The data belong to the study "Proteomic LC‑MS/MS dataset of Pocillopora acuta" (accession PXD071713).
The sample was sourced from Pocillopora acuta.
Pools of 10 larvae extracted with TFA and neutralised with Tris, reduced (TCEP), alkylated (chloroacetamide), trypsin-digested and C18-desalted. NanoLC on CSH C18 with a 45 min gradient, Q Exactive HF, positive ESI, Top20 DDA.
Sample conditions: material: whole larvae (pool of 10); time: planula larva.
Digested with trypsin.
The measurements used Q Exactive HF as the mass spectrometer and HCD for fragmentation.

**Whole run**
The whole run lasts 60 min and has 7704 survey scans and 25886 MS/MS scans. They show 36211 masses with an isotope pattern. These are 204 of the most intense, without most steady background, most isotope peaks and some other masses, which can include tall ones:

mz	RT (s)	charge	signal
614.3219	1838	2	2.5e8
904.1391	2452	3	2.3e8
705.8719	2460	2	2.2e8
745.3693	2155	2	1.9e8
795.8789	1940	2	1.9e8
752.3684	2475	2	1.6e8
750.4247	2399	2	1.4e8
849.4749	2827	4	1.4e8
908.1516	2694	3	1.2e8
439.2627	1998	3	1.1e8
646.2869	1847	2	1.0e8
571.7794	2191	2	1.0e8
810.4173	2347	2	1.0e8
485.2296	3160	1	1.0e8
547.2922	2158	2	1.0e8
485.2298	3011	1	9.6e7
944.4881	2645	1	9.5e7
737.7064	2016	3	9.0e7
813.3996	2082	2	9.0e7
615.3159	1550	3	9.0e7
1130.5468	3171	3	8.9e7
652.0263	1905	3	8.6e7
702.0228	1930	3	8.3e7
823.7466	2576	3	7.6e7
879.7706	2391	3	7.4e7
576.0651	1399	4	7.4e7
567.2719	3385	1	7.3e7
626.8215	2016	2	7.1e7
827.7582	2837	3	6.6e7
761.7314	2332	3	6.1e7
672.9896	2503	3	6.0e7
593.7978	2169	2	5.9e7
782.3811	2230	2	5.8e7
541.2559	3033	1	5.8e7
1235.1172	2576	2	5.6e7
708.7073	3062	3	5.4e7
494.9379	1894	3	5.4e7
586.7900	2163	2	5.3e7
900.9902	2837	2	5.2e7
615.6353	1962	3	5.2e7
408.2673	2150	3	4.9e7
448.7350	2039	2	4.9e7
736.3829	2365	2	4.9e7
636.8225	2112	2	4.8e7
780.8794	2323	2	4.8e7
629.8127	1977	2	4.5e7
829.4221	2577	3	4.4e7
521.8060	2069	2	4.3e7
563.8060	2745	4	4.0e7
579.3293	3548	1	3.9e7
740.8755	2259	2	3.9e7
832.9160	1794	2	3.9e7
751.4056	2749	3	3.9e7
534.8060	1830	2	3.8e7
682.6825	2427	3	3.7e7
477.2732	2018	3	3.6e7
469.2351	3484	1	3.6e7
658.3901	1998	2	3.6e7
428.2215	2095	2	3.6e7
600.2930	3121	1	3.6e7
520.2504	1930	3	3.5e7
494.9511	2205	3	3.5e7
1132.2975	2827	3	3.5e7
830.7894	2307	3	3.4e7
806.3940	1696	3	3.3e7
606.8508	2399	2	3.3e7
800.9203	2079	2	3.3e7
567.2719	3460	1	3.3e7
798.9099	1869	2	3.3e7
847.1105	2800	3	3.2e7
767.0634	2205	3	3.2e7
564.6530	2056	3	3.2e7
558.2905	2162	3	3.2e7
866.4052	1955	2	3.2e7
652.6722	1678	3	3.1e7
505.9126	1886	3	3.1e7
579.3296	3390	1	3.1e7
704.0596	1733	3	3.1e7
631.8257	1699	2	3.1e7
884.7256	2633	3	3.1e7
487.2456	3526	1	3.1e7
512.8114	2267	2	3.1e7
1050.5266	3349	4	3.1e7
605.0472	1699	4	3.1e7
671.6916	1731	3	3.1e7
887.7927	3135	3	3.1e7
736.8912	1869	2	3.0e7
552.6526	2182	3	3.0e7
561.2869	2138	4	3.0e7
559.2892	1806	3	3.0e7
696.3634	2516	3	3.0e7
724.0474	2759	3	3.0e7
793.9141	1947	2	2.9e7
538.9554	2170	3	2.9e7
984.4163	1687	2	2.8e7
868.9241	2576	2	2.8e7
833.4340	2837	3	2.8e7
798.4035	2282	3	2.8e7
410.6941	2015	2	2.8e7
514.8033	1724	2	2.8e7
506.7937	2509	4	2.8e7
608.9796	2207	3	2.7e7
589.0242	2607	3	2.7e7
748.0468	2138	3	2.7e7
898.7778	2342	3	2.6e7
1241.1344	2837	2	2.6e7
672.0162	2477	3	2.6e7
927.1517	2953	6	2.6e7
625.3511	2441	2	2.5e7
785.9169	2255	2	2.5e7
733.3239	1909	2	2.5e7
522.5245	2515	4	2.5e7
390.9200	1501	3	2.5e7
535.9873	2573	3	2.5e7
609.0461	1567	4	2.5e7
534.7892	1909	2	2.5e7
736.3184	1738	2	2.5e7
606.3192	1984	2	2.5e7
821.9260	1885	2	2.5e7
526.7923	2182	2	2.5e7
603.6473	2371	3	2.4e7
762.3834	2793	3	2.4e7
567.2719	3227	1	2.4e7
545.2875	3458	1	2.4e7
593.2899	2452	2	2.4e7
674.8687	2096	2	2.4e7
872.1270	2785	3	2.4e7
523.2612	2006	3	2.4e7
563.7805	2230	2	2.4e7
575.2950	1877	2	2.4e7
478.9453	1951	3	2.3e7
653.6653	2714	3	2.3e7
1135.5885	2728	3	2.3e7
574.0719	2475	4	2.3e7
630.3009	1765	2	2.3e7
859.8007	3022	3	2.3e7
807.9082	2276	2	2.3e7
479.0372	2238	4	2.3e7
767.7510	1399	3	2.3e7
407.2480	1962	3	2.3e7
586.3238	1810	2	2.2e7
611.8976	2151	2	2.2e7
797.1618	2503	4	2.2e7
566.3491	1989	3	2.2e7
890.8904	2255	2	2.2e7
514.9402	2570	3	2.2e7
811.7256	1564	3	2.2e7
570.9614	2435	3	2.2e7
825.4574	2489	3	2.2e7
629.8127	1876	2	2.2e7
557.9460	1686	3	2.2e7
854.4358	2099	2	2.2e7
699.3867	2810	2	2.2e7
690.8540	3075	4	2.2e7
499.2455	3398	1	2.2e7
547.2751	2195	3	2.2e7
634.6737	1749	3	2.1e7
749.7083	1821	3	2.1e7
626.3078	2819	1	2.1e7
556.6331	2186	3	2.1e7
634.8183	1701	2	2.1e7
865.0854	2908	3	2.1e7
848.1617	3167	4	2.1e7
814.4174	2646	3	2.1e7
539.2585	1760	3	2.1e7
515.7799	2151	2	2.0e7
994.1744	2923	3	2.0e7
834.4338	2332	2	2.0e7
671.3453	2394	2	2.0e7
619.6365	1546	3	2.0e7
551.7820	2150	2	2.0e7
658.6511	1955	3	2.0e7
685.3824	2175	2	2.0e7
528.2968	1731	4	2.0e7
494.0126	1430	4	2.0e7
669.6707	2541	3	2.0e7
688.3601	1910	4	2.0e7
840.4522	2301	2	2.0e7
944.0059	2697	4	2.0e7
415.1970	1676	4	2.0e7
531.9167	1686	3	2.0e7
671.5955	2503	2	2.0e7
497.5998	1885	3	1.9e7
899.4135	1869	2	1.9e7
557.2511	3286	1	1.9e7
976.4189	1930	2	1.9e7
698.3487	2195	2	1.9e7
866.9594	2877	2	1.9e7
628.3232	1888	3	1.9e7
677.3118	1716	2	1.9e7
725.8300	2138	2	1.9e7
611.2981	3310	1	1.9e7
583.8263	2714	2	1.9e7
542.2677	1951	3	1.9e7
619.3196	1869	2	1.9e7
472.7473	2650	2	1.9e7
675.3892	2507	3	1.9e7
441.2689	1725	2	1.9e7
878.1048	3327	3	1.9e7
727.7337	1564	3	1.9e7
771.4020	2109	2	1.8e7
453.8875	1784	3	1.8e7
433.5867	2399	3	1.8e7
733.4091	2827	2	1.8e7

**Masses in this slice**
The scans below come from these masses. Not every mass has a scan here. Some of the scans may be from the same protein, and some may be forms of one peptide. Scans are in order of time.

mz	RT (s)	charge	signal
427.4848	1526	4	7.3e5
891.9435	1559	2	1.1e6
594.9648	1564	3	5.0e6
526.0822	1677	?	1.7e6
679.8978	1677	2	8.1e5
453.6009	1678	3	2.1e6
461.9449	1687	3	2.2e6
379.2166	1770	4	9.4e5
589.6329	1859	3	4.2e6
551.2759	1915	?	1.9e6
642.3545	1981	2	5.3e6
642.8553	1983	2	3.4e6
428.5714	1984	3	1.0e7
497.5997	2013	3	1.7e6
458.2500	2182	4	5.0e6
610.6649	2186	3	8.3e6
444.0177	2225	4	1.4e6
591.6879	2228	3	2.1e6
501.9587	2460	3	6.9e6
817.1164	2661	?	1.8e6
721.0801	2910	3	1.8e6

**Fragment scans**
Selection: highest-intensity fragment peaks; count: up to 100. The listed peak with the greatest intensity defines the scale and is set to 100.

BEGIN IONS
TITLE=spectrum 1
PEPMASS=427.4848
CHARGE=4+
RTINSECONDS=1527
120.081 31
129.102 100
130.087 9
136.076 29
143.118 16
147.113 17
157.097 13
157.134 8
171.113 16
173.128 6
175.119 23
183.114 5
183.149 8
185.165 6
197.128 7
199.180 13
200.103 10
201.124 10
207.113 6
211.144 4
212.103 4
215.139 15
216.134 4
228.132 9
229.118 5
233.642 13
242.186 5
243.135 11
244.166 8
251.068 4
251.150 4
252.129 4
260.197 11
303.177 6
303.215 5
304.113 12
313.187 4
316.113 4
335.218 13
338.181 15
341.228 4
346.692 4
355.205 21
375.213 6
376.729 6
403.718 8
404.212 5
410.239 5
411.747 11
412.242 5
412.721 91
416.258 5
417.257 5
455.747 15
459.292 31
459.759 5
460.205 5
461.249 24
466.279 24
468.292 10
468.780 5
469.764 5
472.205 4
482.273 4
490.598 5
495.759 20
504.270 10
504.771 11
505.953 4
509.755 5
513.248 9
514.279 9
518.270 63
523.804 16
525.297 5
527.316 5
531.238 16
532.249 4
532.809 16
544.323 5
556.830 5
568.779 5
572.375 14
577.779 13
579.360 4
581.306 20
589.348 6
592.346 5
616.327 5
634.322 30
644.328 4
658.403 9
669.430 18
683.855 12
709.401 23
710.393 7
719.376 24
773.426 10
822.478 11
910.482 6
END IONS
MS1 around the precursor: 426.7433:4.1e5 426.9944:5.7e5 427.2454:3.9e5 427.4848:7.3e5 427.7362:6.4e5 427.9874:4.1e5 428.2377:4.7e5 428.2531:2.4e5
Leading candidate: LGVAVLEDHDAGINKR (99%)
Explained peaks: 175.119 -> y1; 303.215 -> y2; 417.257 -> y3; 658.403 -> y6; 773.426 -> y7; 910.482 -> y8; 455.747 -> y8^2; 577.779 -> y10^2; 634.322 -> y11^2; 683.855 -> y12^2; 719.376 -> y13^2; 171.113 -> b2; 568.779 -> y10-H2O^2; 143.118 -> a2; 242.186 -> a3

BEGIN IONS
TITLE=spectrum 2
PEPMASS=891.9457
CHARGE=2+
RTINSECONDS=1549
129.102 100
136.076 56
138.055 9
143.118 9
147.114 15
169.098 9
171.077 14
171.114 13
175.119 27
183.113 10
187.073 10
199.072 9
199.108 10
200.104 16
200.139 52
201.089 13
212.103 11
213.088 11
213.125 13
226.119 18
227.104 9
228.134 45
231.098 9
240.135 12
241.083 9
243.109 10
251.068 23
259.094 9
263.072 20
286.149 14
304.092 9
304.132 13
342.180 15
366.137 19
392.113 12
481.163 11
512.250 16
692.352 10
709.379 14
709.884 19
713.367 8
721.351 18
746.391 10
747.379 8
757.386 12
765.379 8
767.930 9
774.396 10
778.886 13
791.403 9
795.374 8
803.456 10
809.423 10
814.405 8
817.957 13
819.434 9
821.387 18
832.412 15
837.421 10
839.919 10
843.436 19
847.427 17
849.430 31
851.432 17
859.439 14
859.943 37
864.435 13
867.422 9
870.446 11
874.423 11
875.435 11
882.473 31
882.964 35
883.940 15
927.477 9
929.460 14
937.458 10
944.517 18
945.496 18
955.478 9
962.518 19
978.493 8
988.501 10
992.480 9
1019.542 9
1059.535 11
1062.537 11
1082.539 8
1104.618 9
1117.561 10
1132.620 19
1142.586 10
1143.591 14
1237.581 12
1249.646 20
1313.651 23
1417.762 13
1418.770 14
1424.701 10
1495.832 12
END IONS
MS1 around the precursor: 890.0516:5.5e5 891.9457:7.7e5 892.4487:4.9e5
Leading candidate: NLNQGGHKIGLGLDM[Oxidation]EA (99%)
Explained peaks: 366.137 -> y3; 481.163 -> y4; 821.387 -> y8; 1062.537 -> y10; 1313.651 -> y13; 228.134 -> b2; 342.180 -> b3; 721.351 -> b7; 849.430 -> b8; 962.518 -> b9; 1019.542 -> b10; 1132.620 -> b11; 1417.762 -> b14; 709.379 -> b14^2; 847.427 -> b16^2; 201.089 -> y2-H2O; 1424.701 -> y14-NH3; 832.412 -> b8-NH3; 944.517 -> b9-H2O; 945.496 -> b9-NH3; 774.396 -> b15-NH3^2; 200.139 -> a2; 859.943 -> parent-CH4SO^2; 243.109 -> int(QGG); 392.113 -> int(DM[Oxidation]E); 709.884 -> b14^2 isotope; 1418.770 -> b14 isotope

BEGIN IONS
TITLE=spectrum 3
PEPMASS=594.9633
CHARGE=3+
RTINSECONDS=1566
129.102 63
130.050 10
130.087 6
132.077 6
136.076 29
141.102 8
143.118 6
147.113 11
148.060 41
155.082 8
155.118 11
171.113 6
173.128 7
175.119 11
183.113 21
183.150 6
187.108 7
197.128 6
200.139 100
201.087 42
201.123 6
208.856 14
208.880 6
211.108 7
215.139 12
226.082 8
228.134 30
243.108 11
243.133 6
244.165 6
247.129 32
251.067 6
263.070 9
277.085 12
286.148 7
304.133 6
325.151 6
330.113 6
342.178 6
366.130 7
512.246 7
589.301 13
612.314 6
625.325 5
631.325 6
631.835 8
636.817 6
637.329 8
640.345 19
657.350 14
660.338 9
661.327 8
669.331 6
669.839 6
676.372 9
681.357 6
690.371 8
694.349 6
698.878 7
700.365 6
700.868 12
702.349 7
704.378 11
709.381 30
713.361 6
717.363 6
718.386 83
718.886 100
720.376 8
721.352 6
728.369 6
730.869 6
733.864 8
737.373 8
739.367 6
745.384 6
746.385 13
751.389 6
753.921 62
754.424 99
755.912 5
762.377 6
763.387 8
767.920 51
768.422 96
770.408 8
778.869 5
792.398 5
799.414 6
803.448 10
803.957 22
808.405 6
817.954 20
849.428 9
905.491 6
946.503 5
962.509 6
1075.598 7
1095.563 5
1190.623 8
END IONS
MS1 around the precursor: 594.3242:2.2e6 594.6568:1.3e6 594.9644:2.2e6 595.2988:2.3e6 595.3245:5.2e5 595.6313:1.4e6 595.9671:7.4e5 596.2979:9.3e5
The same neutral mass as scan 2, at another charge and at about the same time. The peaks in common include scan 2's b2, b3, b8, b9, b14^2 and y3.
Leading candidate: NLNQGGHKIGLGLDM[Oxidation]EA (90%)
Explained peaks: 366.130 -> y3; 721.352 -> y14^2; 228.134 -> b2; 342.178 -> b3; 849.428 -> b8; 962.509 -> b9; 709.381 -> b14^2; 201.087 -> y2-H2O; 211.108 -> b2-NH3; 325.151 -> b3-NH3; 700.365 -> b14-H2O^2; 700.868 -> b14-NH3^2; 200.139 -> a2

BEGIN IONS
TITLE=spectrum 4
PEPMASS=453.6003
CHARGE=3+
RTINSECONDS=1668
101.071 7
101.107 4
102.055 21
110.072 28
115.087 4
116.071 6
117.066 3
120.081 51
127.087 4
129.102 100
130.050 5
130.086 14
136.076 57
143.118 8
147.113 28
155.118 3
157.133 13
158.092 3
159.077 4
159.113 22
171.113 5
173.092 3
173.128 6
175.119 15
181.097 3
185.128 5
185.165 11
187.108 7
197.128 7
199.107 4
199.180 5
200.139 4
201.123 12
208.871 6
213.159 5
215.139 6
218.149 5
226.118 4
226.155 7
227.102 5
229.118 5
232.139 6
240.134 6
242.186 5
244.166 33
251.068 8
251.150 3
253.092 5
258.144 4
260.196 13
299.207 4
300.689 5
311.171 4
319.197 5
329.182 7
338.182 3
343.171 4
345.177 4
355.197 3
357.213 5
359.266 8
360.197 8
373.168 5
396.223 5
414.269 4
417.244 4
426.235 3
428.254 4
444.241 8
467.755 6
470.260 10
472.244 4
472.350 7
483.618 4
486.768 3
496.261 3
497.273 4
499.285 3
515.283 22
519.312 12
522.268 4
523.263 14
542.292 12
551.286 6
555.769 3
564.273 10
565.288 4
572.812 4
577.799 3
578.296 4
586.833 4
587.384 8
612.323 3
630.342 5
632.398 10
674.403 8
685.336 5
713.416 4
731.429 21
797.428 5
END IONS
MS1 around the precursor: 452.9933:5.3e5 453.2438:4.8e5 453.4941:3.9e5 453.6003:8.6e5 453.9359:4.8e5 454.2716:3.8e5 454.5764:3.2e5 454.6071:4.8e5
Leading candidate: SVKEALGSDIVLK (99%)
Explained peaks: 147.113 -> y1; 260.196 -> y2; 359.266 -> y3; 472.350 -> y4; 587.384 -> y5; 674.403 -> y6; 731.429 -> y7; 187.108 -> b2; 444.241 -> b4; 515.283 -> b5; 258.144 -> b5^2; 129.102 -> y1-H2O; 130.086 -> y1-NH3; 242.186 -> y2-H2O; 713.416 -> y7-H2O; 357.213 -> y7-H2O^2; 426.235 -> b4-H2O; 497.273 -> b5-H2O; 159.113 -> a2; 311.171 -> int(KEA-H2O); 329.182 -> int(KEA); 428.254 -> int(VKEA); 101.107 -> imm(K); 102.055 -> imm(E)

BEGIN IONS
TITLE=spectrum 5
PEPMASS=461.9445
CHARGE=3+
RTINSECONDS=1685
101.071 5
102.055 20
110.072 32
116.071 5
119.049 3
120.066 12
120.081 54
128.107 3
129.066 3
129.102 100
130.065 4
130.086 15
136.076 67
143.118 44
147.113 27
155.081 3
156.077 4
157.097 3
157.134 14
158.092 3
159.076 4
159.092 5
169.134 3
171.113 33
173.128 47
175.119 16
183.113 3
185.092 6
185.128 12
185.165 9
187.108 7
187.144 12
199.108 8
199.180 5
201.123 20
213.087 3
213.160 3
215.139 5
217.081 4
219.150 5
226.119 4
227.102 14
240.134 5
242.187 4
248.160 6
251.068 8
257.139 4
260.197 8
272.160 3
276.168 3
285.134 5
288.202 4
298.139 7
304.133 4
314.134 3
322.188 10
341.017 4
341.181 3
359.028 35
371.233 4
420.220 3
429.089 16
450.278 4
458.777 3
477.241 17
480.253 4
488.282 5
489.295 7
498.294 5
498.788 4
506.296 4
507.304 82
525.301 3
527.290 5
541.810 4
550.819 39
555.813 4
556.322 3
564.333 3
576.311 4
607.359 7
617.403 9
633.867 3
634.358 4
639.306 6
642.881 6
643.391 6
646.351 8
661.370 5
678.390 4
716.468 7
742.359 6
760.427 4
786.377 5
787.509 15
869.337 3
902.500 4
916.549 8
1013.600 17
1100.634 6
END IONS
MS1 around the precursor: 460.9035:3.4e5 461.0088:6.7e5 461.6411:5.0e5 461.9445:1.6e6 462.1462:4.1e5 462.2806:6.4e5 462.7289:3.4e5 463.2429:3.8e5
Leading candidate: VALSPEAVKQLTK (99%)
Explained peaks: 147.113 -> y1; 248.160 -> y2; 617.403 -> y5; 716.468 -> y6; 787.509 -> y7; 916.549 -> y8; 458.777 -> y8^2; 1013.600 -> y9; 507.304 -> y9^2; 1100.634 -> y10; 550.819 -> y10^2; 607.359 -> y11^2; 642.881 -> y12^2; 171.113 -> b2; 371.233 -> b4; 129.102 -> y1-H2O; 130.086 -> y1-NH3; 116.071 -> y2-NH3^2; 498.294 -> y9-H2O^2; 498.788 -> y9-NH3^2; 541.810 -> y10-H2O^2; 633.867 -> y12-H2O^2; 143.118 -> a2; 272.160 -> int(ALS); 298.139 -> int(PEA); 314.134 -> int(SPE); 525.301 -> int(PEAVK); 101.071 -> imm(Q); 102.055 -> imm(E)

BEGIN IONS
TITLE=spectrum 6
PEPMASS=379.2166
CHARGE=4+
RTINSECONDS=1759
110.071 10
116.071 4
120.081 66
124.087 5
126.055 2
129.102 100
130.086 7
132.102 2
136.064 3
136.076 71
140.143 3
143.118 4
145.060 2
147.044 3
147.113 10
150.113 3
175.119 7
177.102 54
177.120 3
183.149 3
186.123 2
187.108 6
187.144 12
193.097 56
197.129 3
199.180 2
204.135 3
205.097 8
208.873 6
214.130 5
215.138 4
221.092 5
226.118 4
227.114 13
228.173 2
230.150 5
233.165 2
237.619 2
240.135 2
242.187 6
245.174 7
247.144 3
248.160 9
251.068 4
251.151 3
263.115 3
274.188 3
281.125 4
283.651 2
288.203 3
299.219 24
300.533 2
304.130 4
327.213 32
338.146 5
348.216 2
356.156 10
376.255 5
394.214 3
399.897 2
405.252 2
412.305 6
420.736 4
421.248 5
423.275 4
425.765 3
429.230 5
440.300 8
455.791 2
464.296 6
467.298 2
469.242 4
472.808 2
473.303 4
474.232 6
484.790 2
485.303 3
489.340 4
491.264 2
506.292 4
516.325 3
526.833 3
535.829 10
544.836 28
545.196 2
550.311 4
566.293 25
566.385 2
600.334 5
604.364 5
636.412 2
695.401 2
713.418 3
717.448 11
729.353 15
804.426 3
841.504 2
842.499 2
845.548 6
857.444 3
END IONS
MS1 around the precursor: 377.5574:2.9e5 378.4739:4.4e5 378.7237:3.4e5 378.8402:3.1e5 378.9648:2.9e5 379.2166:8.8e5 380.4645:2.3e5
Leading candidate: GYGFGSVKLDLKTK selected as M+1 (99%)
Explained peaks: 147.113 -> y1; 248.160 -> y2; 376.255 -> y3; 489.340 -> y4; 245.174 -> y4^2; 604.364 -> y5; 717.448 -> y6; 845.548 -> y7; 423.275 -> y7^2; 472.808 -> y8^2; 516.325 -> y9^2; 544.836 -> y10^2; 221.092 -> b2; 129.102 -> y1-H2O; 130.086 -> y1-NH3; 230.150 -> y2-H2O; 116.071 -> y2-NH3^2; 464.296 -> y8-NH3^2; 535.829 -> y10-H2O^2; 193.097 -> a2; 120.081 -> imm(F); 136.076 -> imm(Y)

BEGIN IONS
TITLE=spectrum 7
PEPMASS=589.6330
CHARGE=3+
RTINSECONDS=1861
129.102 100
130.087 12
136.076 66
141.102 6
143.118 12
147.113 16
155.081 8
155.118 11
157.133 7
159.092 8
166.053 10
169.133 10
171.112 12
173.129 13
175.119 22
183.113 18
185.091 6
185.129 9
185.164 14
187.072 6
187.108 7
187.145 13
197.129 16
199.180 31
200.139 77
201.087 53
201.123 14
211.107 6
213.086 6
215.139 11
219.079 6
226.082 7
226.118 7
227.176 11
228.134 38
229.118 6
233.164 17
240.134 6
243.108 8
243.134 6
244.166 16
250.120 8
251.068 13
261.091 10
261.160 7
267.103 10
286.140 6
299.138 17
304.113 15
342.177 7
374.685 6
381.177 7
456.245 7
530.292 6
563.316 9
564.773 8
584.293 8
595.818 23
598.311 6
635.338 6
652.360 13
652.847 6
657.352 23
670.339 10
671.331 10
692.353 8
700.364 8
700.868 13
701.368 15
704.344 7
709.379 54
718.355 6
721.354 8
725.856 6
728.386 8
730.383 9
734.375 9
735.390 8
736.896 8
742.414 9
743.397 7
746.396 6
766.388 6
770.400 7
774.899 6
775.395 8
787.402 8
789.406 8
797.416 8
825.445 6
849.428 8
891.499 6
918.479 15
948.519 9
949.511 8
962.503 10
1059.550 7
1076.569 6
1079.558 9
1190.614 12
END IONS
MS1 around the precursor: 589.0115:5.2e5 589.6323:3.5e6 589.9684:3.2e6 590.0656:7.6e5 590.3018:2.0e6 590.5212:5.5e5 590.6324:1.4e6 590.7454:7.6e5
Relative to scan 3, the neutral mass is about 15.99 Da lighter. Shared peaks include scan 3's b2, b3, b8, b9 and b14^2.
Leading candidate: NLNQGGHKIGLGLDMEA (90%)
Explained peaks: 228.134 -> b2; 342.177 -> b3; 849.428 -> b8; 962.503 -> b9; 709.379 -> b14^2; 774.899 -> b15^2; 201.087 -> y2-H2O; 704.344 -> y14-H2O^2; 211.107 -> b2-NH3; 700.364 -> b14-H2O^2; 700.868 -> b14-NH3^2; 766.388 -> b15-NH3^2; 200.139 -> a2; 243.108 -> int(QGG); 286.140 -> int(GLD); 701.368 -> b14-NH3^2 isotope; 775.395 -> b15^2 isotope

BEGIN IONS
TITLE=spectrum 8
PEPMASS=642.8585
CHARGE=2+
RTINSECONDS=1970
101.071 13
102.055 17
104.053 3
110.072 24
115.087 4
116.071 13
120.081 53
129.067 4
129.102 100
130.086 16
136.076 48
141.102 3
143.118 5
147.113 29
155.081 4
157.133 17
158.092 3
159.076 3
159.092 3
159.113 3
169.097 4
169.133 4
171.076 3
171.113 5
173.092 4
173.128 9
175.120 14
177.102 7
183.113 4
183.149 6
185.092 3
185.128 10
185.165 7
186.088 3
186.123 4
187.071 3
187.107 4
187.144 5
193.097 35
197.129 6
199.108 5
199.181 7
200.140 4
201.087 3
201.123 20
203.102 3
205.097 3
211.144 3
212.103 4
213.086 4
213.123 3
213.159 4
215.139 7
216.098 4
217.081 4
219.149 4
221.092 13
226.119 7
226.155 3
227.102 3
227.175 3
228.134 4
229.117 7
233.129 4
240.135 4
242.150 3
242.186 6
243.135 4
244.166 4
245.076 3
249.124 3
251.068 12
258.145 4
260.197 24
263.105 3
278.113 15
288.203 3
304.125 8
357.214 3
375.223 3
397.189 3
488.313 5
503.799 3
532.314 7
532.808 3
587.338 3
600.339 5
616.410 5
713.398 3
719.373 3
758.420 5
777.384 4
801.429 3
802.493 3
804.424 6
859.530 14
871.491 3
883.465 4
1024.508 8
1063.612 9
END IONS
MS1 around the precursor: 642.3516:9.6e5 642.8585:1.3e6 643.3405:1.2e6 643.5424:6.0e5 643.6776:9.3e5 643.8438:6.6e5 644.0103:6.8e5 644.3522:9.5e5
Leading candidate: GYGFGSVKLDLK selected as M+1 (99%)
Explained peaks: 147.113 -> y1; 260.197 -> y2; 375.223 -> y3; 488.313 -> y4; 616.410 -> y5; 859.530 -> y8; 503.799 -> y9^2; 1063.612 -> y10; 532.314 -> y10^2; 221.092 -> b2; 278.113 -> b3; 1024.508 -> b10; 129.102 -> y1-H2O; 130.086 -> y1-NH3; 242.186 -> y2-H2O; 357.214 -> y3-H2O; 193.097 -> a2; 120.081 -> imm(F); 136.076 -> imm(Y)

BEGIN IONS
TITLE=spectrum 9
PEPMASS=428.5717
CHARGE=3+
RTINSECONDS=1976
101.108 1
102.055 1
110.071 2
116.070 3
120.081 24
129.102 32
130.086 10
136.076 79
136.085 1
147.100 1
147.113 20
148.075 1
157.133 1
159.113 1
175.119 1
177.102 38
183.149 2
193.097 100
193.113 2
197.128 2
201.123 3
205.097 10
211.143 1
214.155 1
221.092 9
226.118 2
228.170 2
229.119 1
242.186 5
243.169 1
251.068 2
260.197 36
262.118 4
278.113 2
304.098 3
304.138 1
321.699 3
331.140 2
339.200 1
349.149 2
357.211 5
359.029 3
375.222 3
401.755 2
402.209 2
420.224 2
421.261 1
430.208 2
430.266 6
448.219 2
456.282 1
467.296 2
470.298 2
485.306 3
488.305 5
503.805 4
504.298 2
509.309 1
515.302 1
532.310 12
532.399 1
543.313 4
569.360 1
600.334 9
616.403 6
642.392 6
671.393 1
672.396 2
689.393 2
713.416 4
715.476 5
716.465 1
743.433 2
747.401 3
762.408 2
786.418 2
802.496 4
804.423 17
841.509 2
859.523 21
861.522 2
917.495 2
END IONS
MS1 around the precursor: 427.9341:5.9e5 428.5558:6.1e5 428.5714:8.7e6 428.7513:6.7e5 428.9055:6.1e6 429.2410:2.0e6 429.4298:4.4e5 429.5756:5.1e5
Leading candidate: GYGFGSVKLDLK (99%)
Explained peaks: 147.113 -> y1; 260.197 -> y2; 375.222 -> y3; 488.305 -> y4; 616.403 -> y5; 715.476 -> y6; 802.496 -> y7; 401.755 -> y7^2; 859.523 -> y8; 430.266 -> y8^2; 503.805 -> y9^2; 532.310 -> y10^2; 221.092 -> b2; 278.113 -> b3; 129.102 -> y1-H2O; 130.086 -> y1-NH3; 242.186 -> y2-H2O; 243.169 -> y2-NH3; 357.211 -> y3-H2O; 470.298 -> y4-H2O; 841.509 -> y8-H2O; 421.261 -> y8-H2O^2; 193.097 -> a2; 177.102 -> int(GF-CO); 201.123 -> int(LD-CO); 205.097 -> int(GF); 228.170 -> int(VK); 229.119 -> int(LD); 262.118 -> int(GFG); 349.149 -> int(GFGS); 456.282 -> int(VKLD); 101.108 -> imm(K); 120.081 -> imm(F); 136.076 -> imm(Y)

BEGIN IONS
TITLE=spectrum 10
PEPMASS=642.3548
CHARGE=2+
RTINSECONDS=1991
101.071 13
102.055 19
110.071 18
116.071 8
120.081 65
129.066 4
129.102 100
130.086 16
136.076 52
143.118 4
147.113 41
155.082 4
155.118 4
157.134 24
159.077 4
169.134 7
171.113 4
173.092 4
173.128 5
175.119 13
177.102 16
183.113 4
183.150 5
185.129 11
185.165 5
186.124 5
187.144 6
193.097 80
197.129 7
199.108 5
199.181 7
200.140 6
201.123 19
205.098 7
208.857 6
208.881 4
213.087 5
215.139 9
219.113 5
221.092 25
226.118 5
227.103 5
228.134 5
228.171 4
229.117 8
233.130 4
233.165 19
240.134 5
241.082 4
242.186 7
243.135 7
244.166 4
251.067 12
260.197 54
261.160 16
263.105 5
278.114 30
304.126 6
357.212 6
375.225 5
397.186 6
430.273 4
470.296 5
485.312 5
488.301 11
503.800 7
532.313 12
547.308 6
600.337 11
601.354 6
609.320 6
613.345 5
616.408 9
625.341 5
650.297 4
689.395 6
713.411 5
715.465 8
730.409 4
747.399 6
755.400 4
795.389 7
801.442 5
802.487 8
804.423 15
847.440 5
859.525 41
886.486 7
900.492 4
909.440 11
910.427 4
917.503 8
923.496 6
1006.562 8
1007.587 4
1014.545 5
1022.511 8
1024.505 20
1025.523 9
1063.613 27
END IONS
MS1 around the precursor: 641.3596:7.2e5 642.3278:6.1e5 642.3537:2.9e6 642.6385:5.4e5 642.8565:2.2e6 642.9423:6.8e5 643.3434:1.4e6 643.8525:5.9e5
The same neutral mass as scan 9, in a different charge state and at about the same time. The peaks in common include that scan's y3, y4, y5, y6, y8, y8^2, y9^2 and y10^2.
Leading candidate: GYGFGSVKLDLK (99%)
Explained peaks: 147.113 -> y1; 260.197 -> y2; 375.225 -> y3; 488.301 -> y4; 616.408 -> y5; 715.465 -> y6; 859.525 -> y8; 430.273 -> y8^2; 503.800 -> y9^2; 1063.613 -> y10; 532.313 -> y10^2; 221.092 -> b2; 278.114 -> b3; 1024.505 -> b10; 129.102 -> y1-H2O; 130.086 -> y1-NH3; 242.186 -> y2-H2O; 357.212 -> y3-H2O; 470.296 -> y4-H2O; 650.297 -> b7-H2O; 193.097 -> a2; 177.102 -> int(GF-CO); 201.123 -> int(LD-CO); 205.098 -> int(GF); 228.171 -> int(VK); 229.117 -> int(LD); 120.081 -> imm(F); 136.076 -> imm(Y)

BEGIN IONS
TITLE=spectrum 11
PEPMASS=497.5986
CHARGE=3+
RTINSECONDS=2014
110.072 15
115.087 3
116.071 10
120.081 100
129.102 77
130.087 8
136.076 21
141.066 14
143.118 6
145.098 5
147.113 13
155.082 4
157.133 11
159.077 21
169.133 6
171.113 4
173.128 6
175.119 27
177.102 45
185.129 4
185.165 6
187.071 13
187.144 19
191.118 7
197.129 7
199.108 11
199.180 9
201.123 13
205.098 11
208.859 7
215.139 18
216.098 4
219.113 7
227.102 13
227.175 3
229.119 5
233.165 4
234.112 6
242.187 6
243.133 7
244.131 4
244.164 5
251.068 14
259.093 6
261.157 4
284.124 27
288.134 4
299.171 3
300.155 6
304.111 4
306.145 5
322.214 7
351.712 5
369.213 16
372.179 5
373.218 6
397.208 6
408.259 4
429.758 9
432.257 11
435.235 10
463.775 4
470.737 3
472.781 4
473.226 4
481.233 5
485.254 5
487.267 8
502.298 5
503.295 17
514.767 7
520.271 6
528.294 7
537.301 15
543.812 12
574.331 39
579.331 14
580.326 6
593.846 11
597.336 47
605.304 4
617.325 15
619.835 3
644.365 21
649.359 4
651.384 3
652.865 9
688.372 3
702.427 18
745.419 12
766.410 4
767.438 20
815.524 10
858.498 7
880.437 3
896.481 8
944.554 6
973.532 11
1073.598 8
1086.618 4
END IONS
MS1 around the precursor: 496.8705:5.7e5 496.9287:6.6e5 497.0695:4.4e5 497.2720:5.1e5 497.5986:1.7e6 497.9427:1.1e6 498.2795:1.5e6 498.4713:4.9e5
Leading candidate: GEFAIDLKDEVVR (99%)
Explained peaks: 175.119 -> y1; 502.298 -> y4; 617.325 -> y5; 745.419 -> y6; 373.218 -> y6^2; 858.498 -> y7; 429.758 -> y7^2; 973.532 -> y8; 487.267 -> y8^2; 1086.618 -> y9; 543.812 -> y9^2; 579.331 -> y10^2; 652.865 -> y11^2; 187.071 -> b2; 159.077 -> a2; 306.145 -> a3; 300.155 -> int(AID); 120.081 -> imm(F)

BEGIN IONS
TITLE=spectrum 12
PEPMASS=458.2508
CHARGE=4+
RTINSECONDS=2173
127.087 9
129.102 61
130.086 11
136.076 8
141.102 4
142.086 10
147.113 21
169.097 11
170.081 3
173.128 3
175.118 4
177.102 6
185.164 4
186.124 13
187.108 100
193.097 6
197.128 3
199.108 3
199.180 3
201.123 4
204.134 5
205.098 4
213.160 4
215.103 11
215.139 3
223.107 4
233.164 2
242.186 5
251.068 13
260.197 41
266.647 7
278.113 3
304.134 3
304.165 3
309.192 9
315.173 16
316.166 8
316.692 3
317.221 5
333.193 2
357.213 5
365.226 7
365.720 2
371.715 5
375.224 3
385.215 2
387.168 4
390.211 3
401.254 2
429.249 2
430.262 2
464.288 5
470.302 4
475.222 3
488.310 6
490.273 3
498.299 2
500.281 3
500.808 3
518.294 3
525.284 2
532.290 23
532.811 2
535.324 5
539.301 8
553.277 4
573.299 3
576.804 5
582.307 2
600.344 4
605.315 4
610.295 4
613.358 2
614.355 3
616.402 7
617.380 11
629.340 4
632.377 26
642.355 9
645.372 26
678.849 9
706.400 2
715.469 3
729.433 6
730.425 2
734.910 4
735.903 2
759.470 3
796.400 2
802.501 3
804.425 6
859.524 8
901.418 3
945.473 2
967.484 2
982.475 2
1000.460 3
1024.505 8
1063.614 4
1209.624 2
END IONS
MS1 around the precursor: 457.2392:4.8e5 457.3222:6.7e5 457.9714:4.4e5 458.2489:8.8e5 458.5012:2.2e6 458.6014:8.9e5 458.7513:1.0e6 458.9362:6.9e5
Relative to scan 10, the neutral mass is about 546.28 Da heavier. Recurring here: that scan's y2, y3, y4, y5, y6, y8, y8^2 and y10.
Leading candidate: DVFGKGYGFGSVKLDLK (99%)
Explained peaks: 147.113 -> y1; 260.197 -> y2; 375.224 -> y3; 488.310 -> y4; 616.402 -> y5; 715.469 -> y6; 802.501 -> y7; 859.524 -> y8; 430.262 -> y8^2; 1063.614 -> y10; 642.355 -> y12^2; 706.400 -> y13^2; 734.910 -> y14^2; 490.273 -> y14^3; 539.301 -> y15^3; 215.103 -> b2; 129.102 -> y1-H2O; 130.086 -> y1-NH3; 242.186 -> y2-H2O; 357.213 -> y3-H2O; 470.302 -> y4-H2O; 187.108 -> a2; 278.113 -> int(GYG); 304.165 -> int(VFG); 333.193 -> int(FGK); 390.211 -> int(FGKG); 136.076 -> imm(Y)
Probably mixed in: FLRDIPPAFLGK, 3+, precursor 458.60. Ions: 204.134 -> y2; 317.221 -> y3; 464.288 -> y4; 532.290 -> b4; 535.324 -> y5; 632.377 -> y6; 645.372 -> b5; 729.433 -> y7

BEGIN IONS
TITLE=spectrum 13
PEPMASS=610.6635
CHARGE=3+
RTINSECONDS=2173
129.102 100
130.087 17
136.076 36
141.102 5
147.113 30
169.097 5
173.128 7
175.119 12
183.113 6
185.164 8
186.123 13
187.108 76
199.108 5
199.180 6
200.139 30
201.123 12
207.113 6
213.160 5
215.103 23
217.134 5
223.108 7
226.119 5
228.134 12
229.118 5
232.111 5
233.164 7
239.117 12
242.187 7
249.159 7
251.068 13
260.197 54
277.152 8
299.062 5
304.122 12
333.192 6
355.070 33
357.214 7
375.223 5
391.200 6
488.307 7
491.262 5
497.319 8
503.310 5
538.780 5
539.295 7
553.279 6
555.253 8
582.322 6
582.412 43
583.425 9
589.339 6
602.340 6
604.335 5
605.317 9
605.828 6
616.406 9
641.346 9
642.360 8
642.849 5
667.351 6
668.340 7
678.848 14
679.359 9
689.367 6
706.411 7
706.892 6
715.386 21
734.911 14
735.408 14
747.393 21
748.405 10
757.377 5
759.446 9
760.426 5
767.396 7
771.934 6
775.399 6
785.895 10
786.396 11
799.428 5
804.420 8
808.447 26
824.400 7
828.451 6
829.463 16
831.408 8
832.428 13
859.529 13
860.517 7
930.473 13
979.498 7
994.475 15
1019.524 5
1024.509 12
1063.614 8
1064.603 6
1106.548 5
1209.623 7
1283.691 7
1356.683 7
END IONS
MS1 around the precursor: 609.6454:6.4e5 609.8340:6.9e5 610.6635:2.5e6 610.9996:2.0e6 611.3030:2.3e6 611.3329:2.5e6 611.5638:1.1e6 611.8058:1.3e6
The same neutral mass as scan 12, in a different charge state and at about the same time. Recurring here: scan 12's y2, y3, y4, y5, y8, y10, y12^2 and y14^2.
Leading candidate: DVFGKGYGFGSVKLDLK (99%)
Explained peaks: 147.113 -> y1; 260.197 -> y2; 375.223 -> y3; 488.307 -> y4; 616.406 -> y5; 859.529 -> y8; 1063.614 -> y10; 1283.691 -> y12; 642.360 -> y12^2; 734.911 -> y14^2; 808.447 -> y15^2; 215.103 -> b2; 824.400 -> b8; 785.895 -> b15^2; 129.102 -> y1-H2O; 130.087 -> y1-NH3; 242.187 -> y2-H2O; 357.214 -> y3-H2O; 187.108 -> a2; 333.192 -> int(FGK); 391.200 -> int(FGSV); 136.076 -> imm(Y); 735.408 -> y14^2 isotope; 786.396 -> b15^2 isotope

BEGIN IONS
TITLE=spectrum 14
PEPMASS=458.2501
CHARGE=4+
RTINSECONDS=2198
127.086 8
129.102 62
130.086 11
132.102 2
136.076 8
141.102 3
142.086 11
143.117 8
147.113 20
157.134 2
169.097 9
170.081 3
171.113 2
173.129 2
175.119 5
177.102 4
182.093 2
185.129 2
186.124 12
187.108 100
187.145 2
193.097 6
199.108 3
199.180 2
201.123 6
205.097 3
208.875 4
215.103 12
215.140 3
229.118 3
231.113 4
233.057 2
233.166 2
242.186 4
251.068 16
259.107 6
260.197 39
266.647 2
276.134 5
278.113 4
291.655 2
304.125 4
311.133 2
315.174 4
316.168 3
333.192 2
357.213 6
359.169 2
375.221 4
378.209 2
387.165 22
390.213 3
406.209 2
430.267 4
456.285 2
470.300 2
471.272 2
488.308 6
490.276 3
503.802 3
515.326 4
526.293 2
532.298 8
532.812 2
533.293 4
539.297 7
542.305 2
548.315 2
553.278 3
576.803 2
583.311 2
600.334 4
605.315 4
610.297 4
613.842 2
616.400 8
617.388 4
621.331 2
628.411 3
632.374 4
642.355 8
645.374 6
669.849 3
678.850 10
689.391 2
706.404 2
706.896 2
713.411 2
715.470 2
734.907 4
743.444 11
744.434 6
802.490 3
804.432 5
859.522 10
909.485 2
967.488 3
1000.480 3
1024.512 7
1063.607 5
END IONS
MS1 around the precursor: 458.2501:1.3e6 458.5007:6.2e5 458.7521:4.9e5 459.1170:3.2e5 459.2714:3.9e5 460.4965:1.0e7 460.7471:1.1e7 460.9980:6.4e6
The same neutral mass as scan 13, at another charge and at about the same time. Recurring here: scan 13's y2, y3, y4, y5, y8, y10, y12^2 and y14^2.
Leading candidate: DVFGKGYGFGSVKLDLK (99%)
Explained peaks: 147.113 -> y1; 260.197 -> y2; 375.221 -> y3; 488.308 -> y4; 616.400 -> y5; 715.470 -> y6; 802.490 -> y7; 859.522 -> y8; 430.267 -> y8^2; 503.802 -> y9^2; 1063.607 -> y10; 613.842 -> y11^2; 642.355 -> y12^2; 706.404 -> y13^2; 471.272 -> y13^3; 734.907 -> y14^2; 490.276 -> y14^3; 539.297 -> y15^3; 215.103 -> b2; 129.102 -> y1-H2O; 130.086 -> y1-NH3; 242.186 -> y2-H2O; 357.213 -> y3-H2O; 470.300 -> y4-H2O; 187.108 -> a2; 177.102 -> int(FG-CO); 186.124 -> int(GK); 201.123 -> int(LD-CO); 205.097 -> int(FG); 229.118 -> int(LD); 278.113 -> int(GYG); 333.192 -> int(FGK); 390.213 -> int(FGKG); 406.209 -> int(GKGY); 456.285 -> int(VKLD); 136.076 -> imm(Y)

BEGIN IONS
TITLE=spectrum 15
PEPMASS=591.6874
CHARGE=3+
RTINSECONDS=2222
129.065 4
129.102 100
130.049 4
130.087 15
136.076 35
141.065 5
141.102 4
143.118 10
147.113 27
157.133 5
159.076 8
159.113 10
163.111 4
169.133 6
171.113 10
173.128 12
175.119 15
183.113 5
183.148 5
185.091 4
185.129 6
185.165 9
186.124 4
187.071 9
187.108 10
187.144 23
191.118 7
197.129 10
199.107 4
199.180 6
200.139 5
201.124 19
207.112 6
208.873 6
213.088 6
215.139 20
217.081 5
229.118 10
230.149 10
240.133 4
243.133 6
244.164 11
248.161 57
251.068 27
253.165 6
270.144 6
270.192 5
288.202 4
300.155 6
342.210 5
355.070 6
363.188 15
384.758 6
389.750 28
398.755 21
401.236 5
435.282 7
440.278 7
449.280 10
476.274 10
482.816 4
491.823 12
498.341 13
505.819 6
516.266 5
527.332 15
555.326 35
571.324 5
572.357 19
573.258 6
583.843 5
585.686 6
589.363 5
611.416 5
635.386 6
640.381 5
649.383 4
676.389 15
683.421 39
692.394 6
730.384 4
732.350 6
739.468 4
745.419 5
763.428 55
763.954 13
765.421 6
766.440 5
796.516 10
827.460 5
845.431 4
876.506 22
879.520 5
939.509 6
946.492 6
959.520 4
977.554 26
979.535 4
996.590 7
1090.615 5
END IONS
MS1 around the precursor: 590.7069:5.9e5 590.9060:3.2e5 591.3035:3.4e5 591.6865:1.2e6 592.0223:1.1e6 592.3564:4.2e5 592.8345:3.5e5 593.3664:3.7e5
Leading candidate: LRDGIKLTLSSLIDTK (99%)
Explained peaks: 147.113 -> y1; 248.161 -> y2; 363.188 -> y3; 476.274 -> y4; 589.363 -> y5; 676.389 -> y6; 763.428 -> y7; 876.506 -> y8; 977.554 -> y9; 270.192 -> b2; 555.326 -> b5; 683.421 -> b6; 342.210 -> b6^2; 796.516 -> b7; 398.755 -> b7^2; 449.280 -> b8^2; 505.819 -> b9^2; 129.102 -> y1-H2O; 130.087 -> y1-NH3; 230.149 -> y2-H2O; 745.419 -> y7-H2O; 253.165 -> b2-NH3; 389.750 -> b7-H2O^2; 440.278 -> b8-H2O^2; 583.843 -> b11-H2O^2; 640.381 -> b12-H2O^2; 527.332 -> a5; 585.686 -> parent-H2O^3; 143.118 -> int(GI-CO); 171.113 -> int(GI); 173.128 -> int(LS-CO); 183.113 -> int(LS-H2O); 187.144 -> int(LT-CO); 197.129 -> int(LT-H2O); 201.124 -> int(LS); 215.139 -> int(LT); 217.081 -> int(DT); 229.118 -> int(ID)

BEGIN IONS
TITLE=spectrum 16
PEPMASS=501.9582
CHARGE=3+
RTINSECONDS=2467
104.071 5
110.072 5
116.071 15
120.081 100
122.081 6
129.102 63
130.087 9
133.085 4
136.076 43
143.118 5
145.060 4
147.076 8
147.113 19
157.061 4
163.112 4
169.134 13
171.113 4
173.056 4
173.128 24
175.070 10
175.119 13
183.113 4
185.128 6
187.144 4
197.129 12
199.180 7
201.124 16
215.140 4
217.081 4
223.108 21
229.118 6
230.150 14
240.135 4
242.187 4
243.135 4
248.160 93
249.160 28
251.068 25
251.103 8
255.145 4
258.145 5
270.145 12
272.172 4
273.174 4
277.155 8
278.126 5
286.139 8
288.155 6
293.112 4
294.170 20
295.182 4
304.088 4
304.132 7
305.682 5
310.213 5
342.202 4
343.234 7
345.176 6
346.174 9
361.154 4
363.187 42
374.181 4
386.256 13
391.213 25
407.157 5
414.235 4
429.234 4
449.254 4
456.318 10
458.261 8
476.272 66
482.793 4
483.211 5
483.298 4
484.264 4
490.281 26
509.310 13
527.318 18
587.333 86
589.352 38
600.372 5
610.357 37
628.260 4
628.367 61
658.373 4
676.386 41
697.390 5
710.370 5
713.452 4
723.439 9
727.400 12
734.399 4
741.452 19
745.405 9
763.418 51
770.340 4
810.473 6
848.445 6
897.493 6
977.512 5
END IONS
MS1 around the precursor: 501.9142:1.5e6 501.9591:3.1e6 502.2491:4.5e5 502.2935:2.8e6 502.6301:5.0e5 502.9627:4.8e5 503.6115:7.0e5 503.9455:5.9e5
Compared with scan 15, the neutral mass is about 269.19 Da lighter. Shared peaks include that scan's y1, y2, y3, y4, y5, y6 and y7. Shifted by that mass: that scan's b5 to 286.139 (b3 here), b6 to 414.235 (b4 here), b7 to 527.318 (b5 here).
Leading candidate: DGIKLTLSSLIDTK (99%)
Explained peaks: 147.113 -> y1; 248.160 -> y2; 363.187 -> y3; 476.272 -> y4; 589.352 -> y5; 295.182 -> y5^2; 676.386 -> y6; 763.418 -> y7; 173.056 -> b2; 286.139 -> b3; 414.235 -> b4; 527.318 -> b5; 628.367 -> b6; 741.452 -> b7; 458.261 -> b9^2; 129.102 -> y1-H2O; 130.087 -> y1-NH3; 230.150 -> y2-H2O; 116.071 -> y2-NH3^2; 345.176 -> y3-H2O; 658.373 -> y6-H2O; 745.405 -> y7-H2O; 509.310 -> b5-H2O; 610.357 -> b6-H2O; 305.682 -> b6-H2O^2; 723.439 -> b7-H2O; 810.473 -> b8-H2O; 449.254 -> b9-H2O^2; 145.060 -> a2; 258.145 -> a3; 600.372 -> a6; 713.452 -> a7; 143.118 -> int(GI-CO); 147.076 -> int(SS-CO); 157.061 -> int(SS-H2O); 171.113 -> int(GI); 173.128 -> int(LS-CO); 175.070 -> int(SS); 183.113 -> int(LS-H2O); 187.144 -> int(LT-CO); 197.129 -> int(LT-H2O); 201.124 -> int(LS); 215.140 -> int(LT); 217.081 -> int(DT); 229.118 -> int(ID); 242.187 -> int(IK); 270.145 -> int(LSS-H2O); 288.155 -> int(LSS); 342.202 -> int(LID); 343.234 -> int(KLT); 429.234 -> int(SLID); 456.318 -> int(IKLT)

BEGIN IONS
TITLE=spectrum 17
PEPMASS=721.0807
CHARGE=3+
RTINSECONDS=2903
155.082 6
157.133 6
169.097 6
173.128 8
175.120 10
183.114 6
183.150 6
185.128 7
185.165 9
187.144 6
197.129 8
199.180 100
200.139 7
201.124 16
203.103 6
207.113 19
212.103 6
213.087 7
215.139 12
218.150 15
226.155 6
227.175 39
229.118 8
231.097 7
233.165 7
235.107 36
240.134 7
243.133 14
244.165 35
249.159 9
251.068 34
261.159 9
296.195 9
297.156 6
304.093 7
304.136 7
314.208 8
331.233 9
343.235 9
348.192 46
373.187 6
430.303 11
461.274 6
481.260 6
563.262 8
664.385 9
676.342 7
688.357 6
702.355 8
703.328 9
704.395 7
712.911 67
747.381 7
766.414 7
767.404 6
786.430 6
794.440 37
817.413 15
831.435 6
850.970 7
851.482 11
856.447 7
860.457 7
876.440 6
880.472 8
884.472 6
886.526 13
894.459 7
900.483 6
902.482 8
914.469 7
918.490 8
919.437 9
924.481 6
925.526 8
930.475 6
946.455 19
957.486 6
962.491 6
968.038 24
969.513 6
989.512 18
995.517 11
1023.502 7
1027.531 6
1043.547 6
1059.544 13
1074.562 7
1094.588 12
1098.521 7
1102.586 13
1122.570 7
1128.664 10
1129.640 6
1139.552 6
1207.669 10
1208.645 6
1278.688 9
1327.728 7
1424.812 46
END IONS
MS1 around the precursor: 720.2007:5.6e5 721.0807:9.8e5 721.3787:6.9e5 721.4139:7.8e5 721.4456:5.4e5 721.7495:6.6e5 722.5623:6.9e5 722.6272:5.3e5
Leading candidate: LISFLYPAQNKDLLDVLAK (99%)
Explained peaks: 218.150 -> y2; 331.233 -> y3; 430.303 -> y4; 886.526 -> y8; 1128.664 -> y10; 664.385 -> y12^2; 1424.812 -> y13; 712.911 -> y13^2; 794.440 -> y14^2; 968.038 -> y17^2; 227.175 -> b2; 314.208 -> b3; 461.274 -> b4; 200.139 -> y2-H2O; 201.124 -> y2-NH3; 704.395 -> y13-NH3^2; 296.195 -> b3-H2O; 199.180 -> a2; 297.156 -> int(PAQ); 348.192 -> int(ISF)

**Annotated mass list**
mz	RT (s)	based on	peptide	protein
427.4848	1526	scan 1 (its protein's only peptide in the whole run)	LGVAVLEDHDAGINKR	SH3 domain-containing protein (A0A3M6URV7) (rests on one peptide)
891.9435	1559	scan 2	NLNQGGHKIGLGLDM[Oxidation]EA	Voltage-dependent anion-selective channel protein 2 (A0A3M6UUF3)
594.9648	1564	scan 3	NLNQGGHKIGLGLDM[Oxidation]EA	Voltage-dependent anion-selective channel protein 2 (A0A3M6UUF3)
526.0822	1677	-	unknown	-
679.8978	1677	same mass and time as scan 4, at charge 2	SVKEALGSDIVLK	NAD(P) transhydrogenase, mitochondrial (A0A3M6UTM8)
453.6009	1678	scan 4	SVKEALGSDIVLK	NAD(P) transhydrogenase, mitochondrial (A0A3M6UTM8)
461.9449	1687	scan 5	VALSPEAVKQLTK	NAD(P) transhydrogenase, mitochondrial (A0A3M6UTM8)
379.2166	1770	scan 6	GYGFGSVKLDLKTK selected as M+1	Voltage-dependent anion-selective channel protein 2 (A0A3M6UUF3)
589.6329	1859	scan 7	NLNQGGHKIGLGLDMEA	Voltage-dependent anion-selective channel protein 2 (A0A3M6UUF3)
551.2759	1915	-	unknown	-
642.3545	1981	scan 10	GYGFGSVKLDLK	Voltage-dependent anion-selective channel protein 2 (A0A3M6UUF3)
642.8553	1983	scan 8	GYGFGSVKLDLK selected as M+1	Voltage-dependent anion-selective channel protein 2 (A0A3M6UUF3)
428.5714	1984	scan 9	GYGFGSVKLDLK	Voltage-dependent anion-selective channel protein 2 (A0A3M6UUF3)
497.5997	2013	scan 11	GEFAIDLKDEVVR	NAD(P) transhydrogenase, mitochondrial (A0A3M6UTM8)
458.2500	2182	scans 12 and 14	DVFGKGYGFGSVKLDLK	Voltage-dependent anion-selective channel protein 2 (A0A3M6UUF3)
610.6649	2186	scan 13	DVFGKGYGFGSVKLDLK	Voltage-dependent anion-selective channel protein 2 (A0A3M6UUF3)
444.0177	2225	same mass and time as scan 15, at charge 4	LRDGIKLTLSSLIDTK	Voltage-dependent anion-selective channel protein 2 (A0A3M6UUF3)
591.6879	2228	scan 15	LRDGIKLTLSSLIDTK	Voltage-dependent anion-selective channel protein 2 (A0A3M6UUF3)
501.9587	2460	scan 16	DGIKLTLSSLIDTK	Voltage-dependent anion-selective channel protein 2 (A0A3M6UUF3)
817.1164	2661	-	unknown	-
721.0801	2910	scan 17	LISFLYPAQNKDLLDVLAK	NAD(P) transhydrogenase, mitochondrial (A0A3M6UTM8)

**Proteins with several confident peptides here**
- Scans 2, 3, 6, 7, 8, 9, 10, 12, 13, 14, 15 and 16: 6 peptides of Voltage-dependent anion-selective channel protein 2 (pdam_00020582, A0A3M6UUF3, Pocillopora damicornis). These scans cover residues 16-34 and 251-283 of its 283 residues.
- Scans 4, 5, 11 and 17: 4 peptides of NAD(P) transhydrogenase, mitochondrial (pdam_00011077, A0A3M6UTM8, Pocillopora damicornis). These scans cover residues 93-105, 136-148, 166-184 and 419-431 of its 1082 residues.